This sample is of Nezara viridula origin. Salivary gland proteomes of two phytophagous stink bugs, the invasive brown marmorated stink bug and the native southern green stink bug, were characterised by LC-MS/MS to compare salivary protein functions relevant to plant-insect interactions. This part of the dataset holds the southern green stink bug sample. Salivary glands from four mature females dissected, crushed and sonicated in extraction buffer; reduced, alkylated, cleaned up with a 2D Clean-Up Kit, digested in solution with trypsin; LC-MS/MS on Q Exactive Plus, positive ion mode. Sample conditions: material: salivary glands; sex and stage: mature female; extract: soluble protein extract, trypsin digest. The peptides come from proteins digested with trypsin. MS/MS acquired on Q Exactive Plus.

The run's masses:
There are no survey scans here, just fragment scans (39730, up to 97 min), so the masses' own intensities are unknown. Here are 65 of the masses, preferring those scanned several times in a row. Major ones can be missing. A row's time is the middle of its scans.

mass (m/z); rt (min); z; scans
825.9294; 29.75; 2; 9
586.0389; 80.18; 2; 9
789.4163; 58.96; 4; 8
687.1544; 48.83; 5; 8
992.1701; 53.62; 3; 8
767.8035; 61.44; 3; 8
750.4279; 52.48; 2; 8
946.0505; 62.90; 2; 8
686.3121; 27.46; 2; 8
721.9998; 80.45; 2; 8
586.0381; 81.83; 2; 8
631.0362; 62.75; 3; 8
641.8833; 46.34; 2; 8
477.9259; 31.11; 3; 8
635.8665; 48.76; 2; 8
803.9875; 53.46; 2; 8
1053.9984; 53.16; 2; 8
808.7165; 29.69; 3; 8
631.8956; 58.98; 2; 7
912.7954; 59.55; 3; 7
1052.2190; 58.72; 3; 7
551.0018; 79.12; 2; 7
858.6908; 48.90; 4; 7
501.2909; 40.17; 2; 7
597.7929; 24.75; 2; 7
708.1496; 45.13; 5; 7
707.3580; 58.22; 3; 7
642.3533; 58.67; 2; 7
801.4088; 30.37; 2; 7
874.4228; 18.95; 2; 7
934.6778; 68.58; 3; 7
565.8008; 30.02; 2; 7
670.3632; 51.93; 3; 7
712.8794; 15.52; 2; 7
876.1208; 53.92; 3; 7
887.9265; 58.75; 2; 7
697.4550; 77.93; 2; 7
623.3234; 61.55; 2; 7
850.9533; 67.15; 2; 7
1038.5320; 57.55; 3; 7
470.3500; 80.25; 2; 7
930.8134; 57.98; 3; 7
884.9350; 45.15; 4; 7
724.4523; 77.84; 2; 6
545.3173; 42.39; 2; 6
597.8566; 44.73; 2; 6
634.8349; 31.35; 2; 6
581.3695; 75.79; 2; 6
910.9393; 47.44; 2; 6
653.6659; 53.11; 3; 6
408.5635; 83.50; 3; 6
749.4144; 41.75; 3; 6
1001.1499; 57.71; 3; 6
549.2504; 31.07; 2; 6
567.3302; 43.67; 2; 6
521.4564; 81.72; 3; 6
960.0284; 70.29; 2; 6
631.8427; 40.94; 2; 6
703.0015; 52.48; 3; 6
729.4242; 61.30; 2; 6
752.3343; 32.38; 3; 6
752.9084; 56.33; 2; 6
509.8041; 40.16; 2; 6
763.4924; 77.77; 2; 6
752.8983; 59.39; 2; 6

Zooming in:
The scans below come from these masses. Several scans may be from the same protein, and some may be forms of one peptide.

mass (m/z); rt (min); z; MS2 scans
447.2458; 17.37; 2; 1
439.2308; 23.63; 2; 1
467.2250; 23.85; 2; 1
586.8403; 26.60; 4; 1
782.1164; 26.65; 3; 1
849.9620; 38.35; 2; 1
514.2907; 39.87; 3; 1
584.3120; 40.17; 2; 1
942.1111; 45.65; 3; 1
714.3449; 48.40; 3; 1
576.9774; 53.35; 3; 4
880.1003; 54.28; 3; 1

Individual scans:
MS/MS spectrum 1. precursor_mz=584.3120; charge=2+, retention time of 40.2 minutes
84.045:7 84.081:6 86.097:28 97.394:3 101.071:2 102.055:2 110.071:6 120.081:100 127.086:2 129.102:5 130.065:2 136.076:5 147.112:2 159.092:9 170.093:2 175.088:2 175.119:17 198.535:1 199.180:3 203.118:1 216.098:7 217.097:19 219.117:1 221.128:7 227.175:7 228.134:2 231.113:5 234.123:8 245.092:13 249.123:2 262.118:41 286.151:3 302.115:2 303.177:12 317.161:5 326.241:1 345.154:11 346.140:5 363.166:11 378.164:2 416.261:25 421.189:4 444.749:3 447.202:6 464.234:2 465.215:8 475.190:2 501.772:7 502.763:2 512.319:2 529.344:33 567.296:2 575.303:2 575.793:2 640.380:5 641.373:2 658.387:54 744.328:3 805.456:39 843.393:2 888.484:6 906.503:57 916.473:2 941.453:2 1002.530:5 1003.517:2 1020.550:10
Peak identities: imm. E-H2O at 84.05, imm. L/I at 86.10, imm. Q at 101.07, imm. E at 102.06, imm. F at 120.08, y1 at 175.12, int IL-CO at 199.18, int NT at 216.10, int TF-CO at 221.13, int IL at 227.18, int TF-H2O at 231.11, a2 at 234.12, b2-NH3 at 245.09, int TF at 249.12, b2 at 262.12, y2-NH3 at 286.15, y2 at 303.18, b3-H2O at 345.15, b3-NH3 at 346.14, b3 at 363.17, int TFE at 378.16, y3 at 416.26, y7-H2O(2+) at 444.75, y8-H2O(2+) at 501.77, y4-NH3 at 512.32, y4 at 529.34, p-H2O(2+) at 575.30, p-NH3(2+) at 575.79, y5-H2O at 640.38, y5 at 658.39, y6 at 805.46, y7-H2O at 888.48, y7 at 906.50, y8-H2O at 1002.53, y8-NH3 at 1003.52, y8 at 1020.55
Peptide: FNTFEILQR
Match confidence: very strong
Protein: MICOS complex subunit MIC60 (NEZAVI_LOCUS7205, A0A9P0H8N2)

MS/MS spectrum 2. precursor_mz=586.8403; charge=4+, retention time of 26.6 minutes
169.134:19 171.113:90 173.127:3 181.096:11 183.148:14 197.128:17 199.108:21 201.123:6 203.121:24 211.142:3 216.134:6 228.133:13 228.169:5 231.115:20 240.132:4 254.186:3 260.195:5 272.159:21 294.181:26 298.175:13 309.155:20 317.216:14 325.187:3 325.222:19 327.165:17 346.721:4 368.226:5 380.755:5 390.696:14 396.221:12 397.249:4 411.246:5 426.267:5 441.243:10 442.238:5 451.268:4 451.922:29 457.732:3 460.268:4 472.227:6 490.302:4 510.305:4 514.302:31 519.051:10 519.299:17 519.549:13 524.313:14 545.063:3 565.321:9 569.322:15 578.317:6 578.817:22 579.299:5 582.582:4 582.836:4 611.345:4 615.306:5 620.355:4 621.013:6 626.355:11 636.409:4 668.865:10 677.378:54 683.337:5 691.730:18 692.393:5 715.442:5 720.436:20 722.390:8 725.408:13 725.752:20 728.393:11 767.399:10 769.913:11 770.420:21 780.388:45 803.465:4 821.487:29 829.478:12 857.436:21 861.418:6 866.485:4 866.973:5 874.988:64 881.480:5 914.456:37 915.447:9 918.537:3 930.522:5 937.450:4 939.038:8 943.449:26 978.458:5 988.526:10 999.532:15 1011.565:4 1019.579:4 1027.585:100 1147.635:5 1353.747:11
Peak identities: b2 at 171.11, int VT-CO at 173.13, int TP-H2O at 181.10, int PI-CO at 183.15, y3(2+) at 197.13, int TP at 199.11, int VT at 201.12, int PI at 211.14, int IGG at 228.13, int VK at 228.17, b3 at 272.16, y2 at 294.18, int VTP at 298.18, int PTQ-H2O at 309.16, int PIGG at 325.19, int PVK at 325.22, int PTQ at 327.17, int PIGGA at 396.22, int TPVK at 426.27, int PTNK at 441.24, y12(3+) at 451.92, y4 at 490.30, y9(2+) at 514.30, y20(4+) at 519.05, y20(4+)+i at 519.30, y20(4+)+2i at 519.55, y10-H2O(2+) at 569.32, p-NH3(4+) at 582.58, p-NH3(4+)+i at 582.84, y18(3+) at 626.36, y12-NH3(2+) at 668.87, y12(2+) at 677.38, y20(3+) at 691.73, y6 at 715.44, y21(3+) at 725.41, y15(2+) at 769.91, y7 at 829.48, y17-NH3(2+) at 866.49, y17(2+) at 874.99, y18-NH3(2+) at 930.52, y18(2+) at 939.04, y9 at 1027.59, y12 at 1353.75
Peptide: AVTPVKPIGGAPTQPTNKPPVFK
Match confidence: very strong
Protein: Adenylyl cyclase-associated protein (NEZAVI_LOCUS9185, A0A9P0HDI7)

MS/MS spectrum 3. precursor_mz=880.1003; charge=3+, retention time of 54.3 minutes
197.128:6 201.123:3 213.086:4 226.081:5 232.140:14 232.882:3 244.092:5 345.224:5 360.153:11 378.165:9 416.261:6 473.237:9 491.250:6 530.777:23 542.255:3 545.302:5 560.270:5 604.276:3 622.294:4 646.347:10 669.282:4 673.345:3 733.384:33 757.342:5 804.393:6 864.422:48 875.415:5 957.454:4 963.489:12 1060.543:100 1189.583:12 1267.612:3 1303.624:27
Peak identities: none
Peptide: none found

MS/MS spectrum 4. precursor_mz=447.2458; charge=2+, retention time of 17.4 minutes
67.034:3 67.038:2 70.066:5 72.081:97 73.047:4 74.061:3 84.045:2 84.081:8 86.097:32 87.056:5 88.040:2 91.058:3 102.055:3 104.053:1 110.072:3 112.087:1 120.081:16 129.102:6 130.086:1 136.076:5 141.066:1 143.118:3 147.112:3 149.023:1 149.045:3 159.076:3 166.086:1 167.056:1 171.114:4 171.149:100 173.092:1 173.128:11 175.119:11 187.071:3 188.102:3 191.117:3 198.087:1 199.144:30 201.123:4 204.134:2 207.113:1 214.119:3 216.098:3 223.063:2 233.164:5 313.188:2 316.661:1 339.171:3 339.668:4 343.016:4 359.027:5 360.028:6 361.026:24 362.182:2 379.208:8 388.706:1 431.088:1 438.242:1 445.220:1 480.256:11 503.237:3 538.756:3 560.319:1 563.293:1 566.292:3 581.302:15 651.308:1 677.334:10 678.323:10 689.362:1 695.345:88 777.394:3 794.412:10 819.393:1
Peak identities: imm. V at 72.08, imm. T at 74.06, imm. N at 87.06, imm. R-NH3 at 112.09, imm. F at 120.08, int TG-H2O at 141.07, int TG at 159.08, a2 at 171.15, y1 at 175.12, int NT-CO at 188.10, int NT-H2O at 198.09, b2 at 199.14, int VN at 214.12, int NT at 216.10, b3 at 313.19, y6-H2O(2+) at 339.17, y6-NH3(2+) at 339.67, y3-NH3 at 362.18, y3 at 379.21, y7-H2O(2+) at 388.71, p-H2O(2+) at 438.24, y4 at 480.26, y5-H2O at 563.29, y5 at 581.30, y6-H2O at 677.33, y6-NH3 at 678.32, y6 at 695.35, y7-NH3 at 777.39, y7 at 794.41
Peptide: VVNTTGFR
Match confidence: very strong
Protein: Adenylyl cyclase-associated protein (NEZAVI_LOCUS9185, A0A9P0HDI7)

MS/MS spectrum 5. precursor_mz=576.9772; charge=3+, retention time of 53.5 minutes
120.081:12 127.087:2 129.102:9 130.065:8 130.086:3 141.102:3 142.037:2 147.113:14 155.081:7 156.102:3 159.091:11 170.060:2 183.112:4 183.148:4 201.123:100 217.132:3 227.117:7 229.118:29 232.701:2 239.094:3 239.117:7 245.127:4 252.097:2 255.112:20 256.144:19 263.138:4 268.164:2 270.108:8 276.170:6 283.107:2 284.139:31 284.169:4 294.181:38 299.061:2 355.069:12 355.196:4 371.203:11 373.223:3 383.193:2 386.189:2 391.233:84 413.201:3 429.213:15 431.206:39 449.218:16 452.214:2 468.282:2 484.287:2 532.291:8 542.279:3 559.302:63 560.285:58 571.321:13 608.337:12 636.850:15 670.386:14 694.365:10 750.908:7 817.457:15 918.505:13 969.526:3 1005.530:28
Peak identities: imm. F at 120.08, y1-H2O at 129.10, y1-NH3 at 130.09, y1 at 147.11, a2 at 201.12, b2 at 229.12, int GPL at 268.16, int DGP at 270.11, y2 at 284.17, int GPLS at 355.20, y3 at 371.20, int IDGP at 383.19, y4 at 484.29, y5 at 571.32, y11(2+) at 608.34, y12(2+) at 636.85, y6 at 670.39, y13(2+) at 694.37, y14(2+) at 750.91, y7 at 817.46, y8 at 918.51, y9 at 1005.53
Peptide: DIIDGPLSTFVSLSHK
Match confidence: very strong
Protein: Adenylyl cyclase-associated protein (NEZAVI_LOCUS9185, A0A9P0HDI7)

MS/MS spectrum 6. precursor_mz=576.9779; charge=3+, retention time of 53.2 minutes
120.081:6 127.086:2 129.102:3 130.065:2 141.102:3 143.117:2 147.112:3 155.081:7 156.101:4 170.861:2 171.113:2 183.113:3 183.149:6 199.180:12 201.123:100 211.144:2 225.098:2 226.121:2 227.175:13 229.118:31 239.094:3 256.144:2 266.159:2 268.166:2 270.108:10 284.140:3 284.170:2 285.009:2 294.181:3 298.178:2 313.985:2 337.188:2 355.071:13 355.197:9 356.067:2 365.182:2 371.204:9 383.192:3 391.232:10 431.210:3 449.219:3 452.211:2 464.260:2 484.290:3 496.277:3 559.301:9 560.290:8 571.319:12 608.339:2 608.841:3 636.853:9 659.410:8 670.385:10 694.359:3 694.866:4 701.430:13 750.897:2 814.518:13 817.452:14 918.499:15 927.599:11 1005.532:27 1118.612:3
Same precursor as scan 5 and at about the same time. Shared peaks include that scan's y6, y7, y8, y9, y11(2+), y12(2+), y13(2+) and y14(2+).
Peak identities: imm. F at 120.08, int GP-CO at 127.09, y1-H2O at 129.10, y1 at 147.11, int GP at 155.08, int PL-CO at 183.15, int II-CO at 199.18, a2 at 201.12, int PL at 211.14, int SH at 225.10, int II at 227.18, b2 at 229.12, y2-H2O at 266.16, int GPL at 268.17, int DGP at 270.11, y2 at 284.17, int PLS at 298.18, int GPLS at 355.20, y3 at 371.20, int IDGP at 383.19, y4 at 484.29, y5 at 571.32, y11(2+) at 608.34, y11(2+)+i at 608.84, y12(2+) at 636.85, y6 at 670.39, y13(2+) at 694.36, y13(2+)+i at 694.87, y14(2+) at 750.90, y7 at 817.45, y8 at 918.50, y9 at 1005.53, y10 at 1118.61
Peptide: DIIDGPLSTFVSLSHK
Match confidence: very strong
Protein: Adenylyl cyclase-associated protein (NEZAVI_LOCUS9185, A0A9P0HDI7)

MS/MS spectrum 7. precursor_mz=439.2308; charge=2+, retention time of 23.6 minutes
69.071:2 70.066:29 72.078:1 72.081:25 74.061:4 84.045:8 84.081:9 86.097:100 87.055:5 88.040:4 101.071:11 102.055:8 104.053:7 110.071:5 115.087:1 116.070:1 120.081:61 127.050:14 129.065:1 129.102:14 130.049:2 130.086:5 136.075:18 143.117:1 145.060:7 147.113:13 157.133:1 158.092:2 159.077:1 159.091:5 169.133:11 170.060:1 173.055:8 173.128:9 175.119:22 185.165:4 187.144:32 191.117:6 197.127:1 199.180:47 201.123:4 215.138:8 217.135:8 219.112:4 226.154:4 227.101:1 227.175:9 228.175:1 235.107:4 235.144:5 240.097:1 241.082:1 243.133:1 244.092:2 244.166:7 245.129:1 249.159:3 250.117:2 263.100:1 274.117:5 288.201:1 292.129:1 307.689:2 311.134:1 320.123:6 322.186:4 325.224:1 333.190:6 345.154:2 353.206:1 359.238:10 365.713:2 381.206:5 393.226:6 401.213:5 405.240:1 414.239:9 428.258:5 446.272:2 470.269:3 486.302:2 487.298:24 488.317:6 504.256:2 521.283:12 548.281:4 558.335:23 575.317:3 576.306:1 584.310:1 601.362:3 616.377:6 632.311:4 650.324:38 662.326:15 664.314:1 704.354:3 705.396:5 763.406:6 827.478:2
Peak identities: imm. Q-NH3 at 84.05, imm. L/I at 86.10, imm. D at 88.04, imm. Q at 101.07, imm. F at 120.08, a2 at 145.06, y1-NH3 at 158.09, b2 at 173.06, y1 at 175.12, y2 at 288.20, a3 at 292.13, b3 at 320.12, y6(2+) at 353.21, y3 at 359.24, y4-NH3 at 470.27, y4 at 487.30, y5 at 558.34, y6 at 705.40
Peptide: GDFAQALR
Match confidence: very strong
Protein: MICOS complex subunit MIC60 (NEZAVI_LOCUS7205, A0A9P0H8N2)

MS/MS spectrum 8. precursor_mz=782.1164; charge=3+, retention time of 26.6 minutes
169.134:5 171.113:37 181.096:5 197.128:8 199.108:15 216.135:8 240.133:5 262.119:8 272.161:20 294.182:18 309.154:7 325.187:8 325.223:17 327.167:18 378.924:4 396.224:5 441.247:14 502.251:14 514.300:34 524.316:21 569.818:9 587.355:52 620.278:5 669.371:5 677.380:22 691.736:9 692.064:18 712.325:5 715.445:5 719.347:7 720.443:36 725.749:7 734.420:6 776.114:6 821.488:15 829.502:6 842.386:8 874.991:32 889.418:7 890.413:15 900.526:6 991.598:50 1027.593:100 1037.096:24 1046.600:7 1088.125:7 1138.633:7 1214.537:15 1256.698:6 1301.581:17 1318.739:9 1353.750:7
The same neutral mass as scan 2, in a different charge state and at about the same time. The peaks in common include that scan's y3(2+), y6, y9, y9(2+), y12, y12(2+), y17(2+) and y20(3+).
Peak identities: b2 at 171.11, int TP-H2O at 181.10, y3(2+) at 197.13, int TP at 199.11, b3 at 272.16, y2 at 294.18, int PTQ-H2O at 309.15, int PIGG at 325.19, int PVK at 325.22, int PTQ at 327.17, int PIGGA at 396.22, int PTNK at 441.25, y9(2+) at 514.30, y10-NH3(2+) at 569.82, y5 at 587.36, y12(2+) at 677.38, y20(3+) at 691.74, y6 at 715.45, p-H2O(3+) at 776.11, y17(2+) at 874.99, b11 at 991.60, y9 at 1027.59, y20(2+) at 1037.10, y10-NH3 at 1138.63, y11 at 1256.70, y12 at 1353.75
Peptide: AVTPVKPIGGAPTQPTNKPPVFK
Match confidence: very strong
Protein: Adenylyl cyclase-associated protein (NEZAVI_LOCUS9185, A0A9P0HDI7)

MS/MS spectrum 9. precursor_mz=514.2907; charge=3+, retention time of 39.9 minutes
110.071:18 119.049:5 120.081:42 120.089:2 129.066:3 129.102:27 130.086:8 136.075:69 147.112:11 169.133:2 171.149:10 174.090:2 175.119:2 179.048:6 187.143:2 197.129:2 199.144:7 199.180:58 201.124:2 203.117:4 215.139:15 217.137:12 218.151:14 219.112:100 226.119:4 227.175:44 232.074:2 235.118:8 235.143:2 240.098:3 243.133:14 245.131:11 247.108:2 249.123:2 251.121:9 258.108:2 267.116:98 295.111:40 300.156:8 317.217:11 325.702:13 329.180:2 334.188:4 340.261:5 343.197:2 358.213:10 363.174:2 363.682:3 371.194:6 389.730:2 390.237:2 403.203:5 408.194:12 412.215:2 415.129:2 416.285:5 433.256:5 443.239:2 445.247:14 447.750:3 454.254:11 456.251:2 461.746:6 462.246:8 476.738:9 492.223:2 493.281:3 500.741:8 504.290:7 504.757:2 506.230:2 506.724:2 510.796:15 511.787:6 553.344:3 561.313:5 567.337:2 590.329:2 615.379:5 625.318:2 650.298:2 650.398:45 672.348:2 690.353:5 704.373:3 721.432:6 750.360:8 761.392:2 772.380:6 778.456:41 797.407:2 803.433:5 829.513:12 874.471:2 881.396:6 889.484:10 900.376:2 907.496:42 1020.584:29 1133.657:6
Peak identities: imm. H at 110.07, int GA at 129.07, y1-H2O at 129.10, y1-NH3 at 130.09, imm. Y at 136.08, y1 at 147.11, int VV-CO at 171.15, int VV at 199.14, int LL-CO at 199.18, y2-NH3 at 201.12, int LE-CO at 215.14, int ML-CO at 217.14, y2 at 218.15, int GAP at 226.12, int LL at 227.18, int PH at 235.12, int EGA-H2O at 240.10, int LE at 243.13, int ML at 245.13, int EGA at 258.11, a2 at 267.12, b2 at 295.11, int LEG at 300.16, y3 at 317.22, y6(2+) at 325.70, int PHV at 334.19, int LLL at 340.26, int MLL at 358.21, int GAPH at 363.17, int LEGA at 371.19, y8(2+) at 389.73, b3 at 408.19, y4 at 416.29, int PHVV at 433.26, y9-H2O(2+) at 445.25, y9(2+) at 454.25, int PHVVA at 504.29, y10(2+) at 510.80, y5 at 553.34, y11(2+) at 567.34, y6 at 650.40, y7 at 721.43, y8 at 778.46, y9-H2O at 889.48, y9 at 907.50, y10 at 1020.58, y11 at 1133.66
Peptide: YMLLLEGAPHVVAK
Match confidence: very strong
Protein: MICOS complex subunit MIC60 (NEZAVI_LOCUS7205, A0A9P0H8N2)

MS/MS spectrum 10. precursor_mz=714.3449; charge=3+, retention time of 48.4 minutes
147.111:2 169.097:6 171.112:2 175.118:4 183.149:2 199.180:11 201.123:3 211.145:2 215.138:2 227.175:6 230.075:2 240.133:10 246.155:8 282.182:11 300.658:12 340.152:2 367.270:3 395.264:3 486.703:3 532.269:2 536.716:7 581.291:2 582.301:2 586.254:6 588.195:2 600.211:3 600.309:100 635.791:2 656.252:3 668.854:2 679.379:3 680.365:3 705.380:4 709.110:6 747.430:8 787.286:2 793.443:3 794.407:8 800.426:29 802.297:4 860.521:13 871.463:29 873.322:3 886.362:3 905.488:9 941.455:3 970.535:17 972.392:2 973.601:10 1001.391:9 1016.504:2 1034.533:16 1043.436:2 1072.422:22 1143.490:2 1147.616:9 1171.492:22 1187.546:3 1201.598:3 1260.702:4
Peak identities: int AV at 171.11, y1 at 175.12, int IP-CO at 183.15, int SI at 201.12, int IP at 211.15, y2 at 246.16, y5(2+) at 300.66, y5-H2O at 582.30, int PDDEM at 588.20, y5 at 600.31, b7 at 656.25, b8 at 787.29, y7 at 800.43, y8 at 871.46, b9 at 886.36, y9 at 970.54, b10 at 1001.39, b11 at 1072.42, a12 at 1143.49, b12 at 1171.49
Peptide: AGAPDDEMVDAVVASIPQEAR
Match confidence: very strong
Protein: MICOS complex subunit MIC60 (NEZAVI_LOCUS7205, A0A9P0H8N2)
Probable co-eluting peptide: APLIESIESTLGAK/2 at m/z 714.90, with y1 at 147.11, b2 at 169.10, b3 at 282.18, b4 at 395.26, y7 at 705.38, y9 at 905.49, y10 at 1034.53, y11 at 1147.62, y12 at 1260.70

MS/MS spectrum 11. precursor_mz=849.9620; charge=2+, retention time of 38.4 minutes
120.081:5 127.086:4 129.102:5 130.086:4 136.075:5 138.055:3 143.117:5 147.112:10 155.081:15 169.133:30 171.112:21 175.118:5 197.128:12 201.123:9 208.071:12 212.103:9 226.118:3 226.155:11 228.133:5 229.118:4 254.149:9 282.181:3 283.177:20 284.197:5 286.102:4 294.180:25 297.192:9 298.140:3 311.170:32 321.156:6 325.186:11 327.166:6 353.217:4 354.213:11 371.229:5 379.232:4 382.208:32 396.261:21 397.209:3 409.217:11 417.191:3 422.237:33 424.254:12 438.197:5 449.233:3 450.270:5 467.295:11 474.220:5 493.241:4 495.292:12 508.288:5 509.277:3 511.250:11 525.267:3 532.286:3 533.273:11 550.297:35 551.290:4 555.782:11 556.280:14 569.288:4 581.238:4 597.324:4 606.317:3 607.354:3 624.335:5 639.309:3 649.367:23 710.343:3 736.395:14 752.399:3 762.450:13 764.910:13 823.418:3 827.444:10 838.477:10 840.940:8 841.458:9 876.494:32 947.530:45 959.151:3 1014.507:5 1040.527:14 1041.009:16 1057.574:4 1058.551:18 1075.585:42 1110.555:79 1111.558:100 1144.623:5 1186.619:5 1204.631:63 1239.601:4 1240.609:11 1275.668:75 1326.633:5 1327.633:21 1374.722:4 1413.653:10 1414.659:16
Peak identities: imm. F at 120.08, int GP-CO at 127.09, y1-H2O at 129.10, y1-NH3 at 130.09, a2 at 143.12, y1 at 147.11, int GP at 155.08, int PV-CO at 169.13, b2 at 171.11, int PV at 197.13, int GGP at 212.10, b3 at 228.13, int GPV at 254.15, y2 at 294.18, a4 at 297.19, int GGPV at 311.17, b4 at 325.19, a5 at 396.26, int PVAE at 397.21, y4 at 422.24, b5 at 424.25, a6 at 467.30, b6 at 495.29, int PVAEQ at 525.27, y5-NH3 at 533.27, y5 at 550.30, b7-H2O at 606.32, b7 at 624.34, y6 at 649.37, y14(2+) at 736.40, b8 at 752.40, y7 at 762.45, y15(2+) at 764.91, y8 at 876.49, y9 at 947.53, y10-NH3 at 1058.55, y10 at 1075.59, y11-H2O at 1186.62, y11 at 1204.63, y12 at 1275.67, y13 at 1374.72
Peptide: IGGPVAEQANLVQGAFK
Match confidence: very strong
Protein: Adenylyl cyclase-associated protein (NEZAVI_LOCUS9185, A0A9P0HDI7)

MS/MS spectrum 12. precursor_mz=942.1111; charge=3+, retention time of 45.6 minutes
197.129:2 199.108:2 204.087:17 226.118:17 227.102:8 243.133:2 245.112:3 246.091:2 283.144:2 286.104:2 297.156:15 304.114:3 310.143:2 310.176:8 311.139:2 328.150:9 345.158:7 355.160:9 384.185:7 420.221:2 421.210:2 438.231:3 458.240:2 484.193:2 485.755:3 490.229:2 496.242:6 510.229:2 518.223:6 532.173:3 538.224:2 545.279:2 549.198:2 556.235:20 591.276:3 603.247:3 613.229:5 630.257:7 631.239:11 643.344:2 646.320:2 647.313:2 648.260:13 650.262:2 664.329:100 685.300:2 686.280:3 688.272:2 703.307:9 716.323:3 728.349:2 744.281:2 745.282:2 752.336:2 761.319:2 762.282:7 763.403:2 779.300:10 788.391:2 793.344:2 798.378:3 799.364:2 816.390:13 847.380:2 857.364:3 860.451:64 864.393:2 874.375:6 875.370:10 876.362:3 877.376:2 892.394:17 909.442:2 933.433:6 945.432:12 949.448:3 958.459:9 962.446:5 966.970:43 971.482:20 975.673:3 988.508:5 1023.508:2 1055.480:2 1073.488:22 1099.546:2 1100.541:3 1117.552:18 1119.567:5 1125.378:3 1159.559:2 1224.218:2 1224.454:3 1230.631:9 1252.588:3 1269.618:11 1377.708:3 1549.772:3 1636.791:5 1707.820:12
Peak identities: int PV at 197.13, int PE-CO at 199.11, int PQ at 226.12, int PE at 227.10, int IE at 243.13, int MN at 246.09, b3-H2O at 286.10, int PQA at 297.16, b3 at 304.11, y2 at 310.18, int MNV at 345.16, int EQP at 355.16, int PQAS at 384.19, y3-H2O at 420.22, y3-NH3 at 421.21, y3 at 438.23, int NVMI at 458.24, y8-H2O(2+) at 485.76, int PEQY at 518.22, b5-NH3 at 532.17, b5 at 549.20, int PQASGD at 556.24, b6-H2O at 630.26, b6-NH3 at 631.24, y5-H2O at 646.32, y5-NH3 at 647.31, b6 at 648.26, y5 at 664.33, b7-NH3 at 762.28, y6 at 763.40, b7 at 779.30, y7 at 860.45, a8 at 864.39, b8-H2O at 874.38, b8-NH3 at 875.37, b8 at 892.39, y16-H2O(2+) at 909.44, y17-NH3(2+) at 958.46, y17(2+) at 966.97, y8-NH3 at 971.48, y8 at 988.51, y18(2+) at 1023.51, y9-H2O at 1099.55, y9-NH3 at 1100.54, y9 at 1117.55, y10 at 1230.63, y22-NH3(2+) at 1252.59, y11 at 1377.71, y13 at 1549.77, y14 at 1636.79, y15 at 1707.82
Peptide: SSEMNVMIPQASGDFIEQPVPEQYK
Match confidence: very strong
Protein: Adenylyl cyclase-associated protein (NEZAVI_LOCUS9185, A0A9P0HDI7)

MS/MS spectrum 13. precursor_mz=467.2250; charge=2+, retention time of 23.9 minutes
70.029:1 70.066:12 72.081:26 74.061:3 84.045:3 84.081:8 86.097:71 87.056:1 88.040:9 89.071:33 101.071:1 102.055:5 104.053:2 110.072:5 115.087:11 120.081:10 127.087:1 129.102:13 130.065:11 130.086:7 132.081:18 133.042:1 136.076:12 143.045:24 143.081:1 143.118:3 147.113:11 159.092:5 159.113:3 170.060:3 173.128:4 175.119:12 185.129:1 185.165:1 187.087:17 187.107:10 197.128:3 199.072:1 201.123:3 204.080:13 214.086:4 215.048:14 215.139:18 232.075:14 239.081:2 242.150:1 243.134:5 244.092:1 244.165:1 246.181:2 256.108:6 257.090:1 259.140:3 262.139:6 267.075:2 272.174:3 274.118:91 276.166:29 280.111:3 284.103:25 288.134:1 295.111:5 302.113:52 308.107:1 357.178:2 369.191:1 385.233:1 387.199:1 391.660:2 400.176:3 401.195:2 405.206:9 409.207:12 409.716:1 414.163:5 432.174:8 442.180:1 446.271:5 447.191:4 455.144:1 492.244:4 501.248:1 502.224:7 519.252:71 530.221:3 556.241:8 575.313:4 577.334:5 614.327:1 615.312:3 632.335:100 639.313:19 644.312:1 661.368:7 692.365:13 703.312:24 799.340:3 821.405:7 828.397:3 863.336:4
Peak identities: imm. T at 74.06, imm. E-H2O at 84.05, imm. L/I at 86.10, imm. N at 87.06, a1 at 88.04, imm. E at 102.06, imm. W at 159.09, y1 at 175.12, int NE at 244.09, y2-NH3 at 259.14, a2 at 274.12, y2 at 276.17, b2-H2O at 284.10, b2 at 302.11, int INE at 357.18, a3 at 387.20, y6-NH3(2+) at 401.20, y3 at 405.21, y4-NH3 at 502.22, y4 at 519.25, y5-H2O at 614.33, y5-NH3 at 615.31, y5 at 632.34
Peptide: DWINETR
Match confidence: very strong
Protein: MICOS complex subunit MIC60 (NEZAVI_LOCUS7205, A0A9P0H8N2)
Probable co-eluting peptide: AC(+57.02)FM(+15.99)FDK/2 at m/z 467.69, with y1 at 147.11, b2 at 232.08, y2 at 262.14, y3 at 409.21, y4 at 556.24, y5 at 703.31, y6 at 863.34

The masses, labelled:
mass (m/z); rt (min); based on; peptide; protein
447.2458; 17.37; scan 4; VVNTTGFR; Adenylyl cyclase-associated protein (A0A9P0HDI7)
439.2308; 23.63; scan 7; GDFAQALR; MICOS complex subunit MIC60 (A0A9P0H8N2)
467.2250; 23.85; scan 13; DWINETR; MICOS complex subunit MIC60 (A0A9P0H8N2)
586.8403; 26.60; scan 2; AVTPVKPIGGAPTQPTNKPPVFK; Adenylyl cyclase-associated protein (A0A9P0HDI7)
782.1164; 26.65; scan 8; AVTPVKPIGGAPTQPTNKPPVFK; Adenylyl cyclase-associated protein (A0A9P0HDI7)
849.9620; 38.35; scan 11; IGGPVAEQANLVQGAFK; Adenylyl cyclase-associated protein (A0A9P0HDI7)
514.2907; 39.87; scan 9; YMLLLEGAPHVVAK; MICOS complex subunit MIC60 (A0A9P0H8N2)
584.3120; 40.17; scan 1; FNTFEILQR; MICOS complex subunit MIC60 (A0A9P0H8N2)
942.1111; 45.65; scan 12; SSEMNVMIPQASGDFIEQPVPEQYK; Adenylyl cyclase-associated protein (A0A9P0HDI7)
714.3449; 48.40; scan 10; AGAPDDEMVDAVVASIPQEAR; MICOS complex subunit MIC60 (A0A9P0H8N2)
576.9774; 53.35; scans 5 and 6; DIIDGPLSTFVSLSHK; Adenylyl cyclase-associated protein (A0A9P0HDI7)
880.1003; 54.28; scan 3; unlabelled; -

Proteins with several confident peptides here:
- Scans 1, 7, 9, 10 and 13: 5 peptides of MICOS complex subunit MIC60 (NEZAVI_LOCUS7205, A0A9P0H8N2). These scans cover residues 56-76, 145-153 and 161-189 of its 213 residues.
- Scans 2, 4, 5, 6, 8, 11 and 12: 5 peptides of Adenylyl cyclase-associated protein (NEZAVI_LOCUS9185, A0A9P0HDI7). These scans cover residues 2-42, 245-267 and 378-402 of its 420 residues.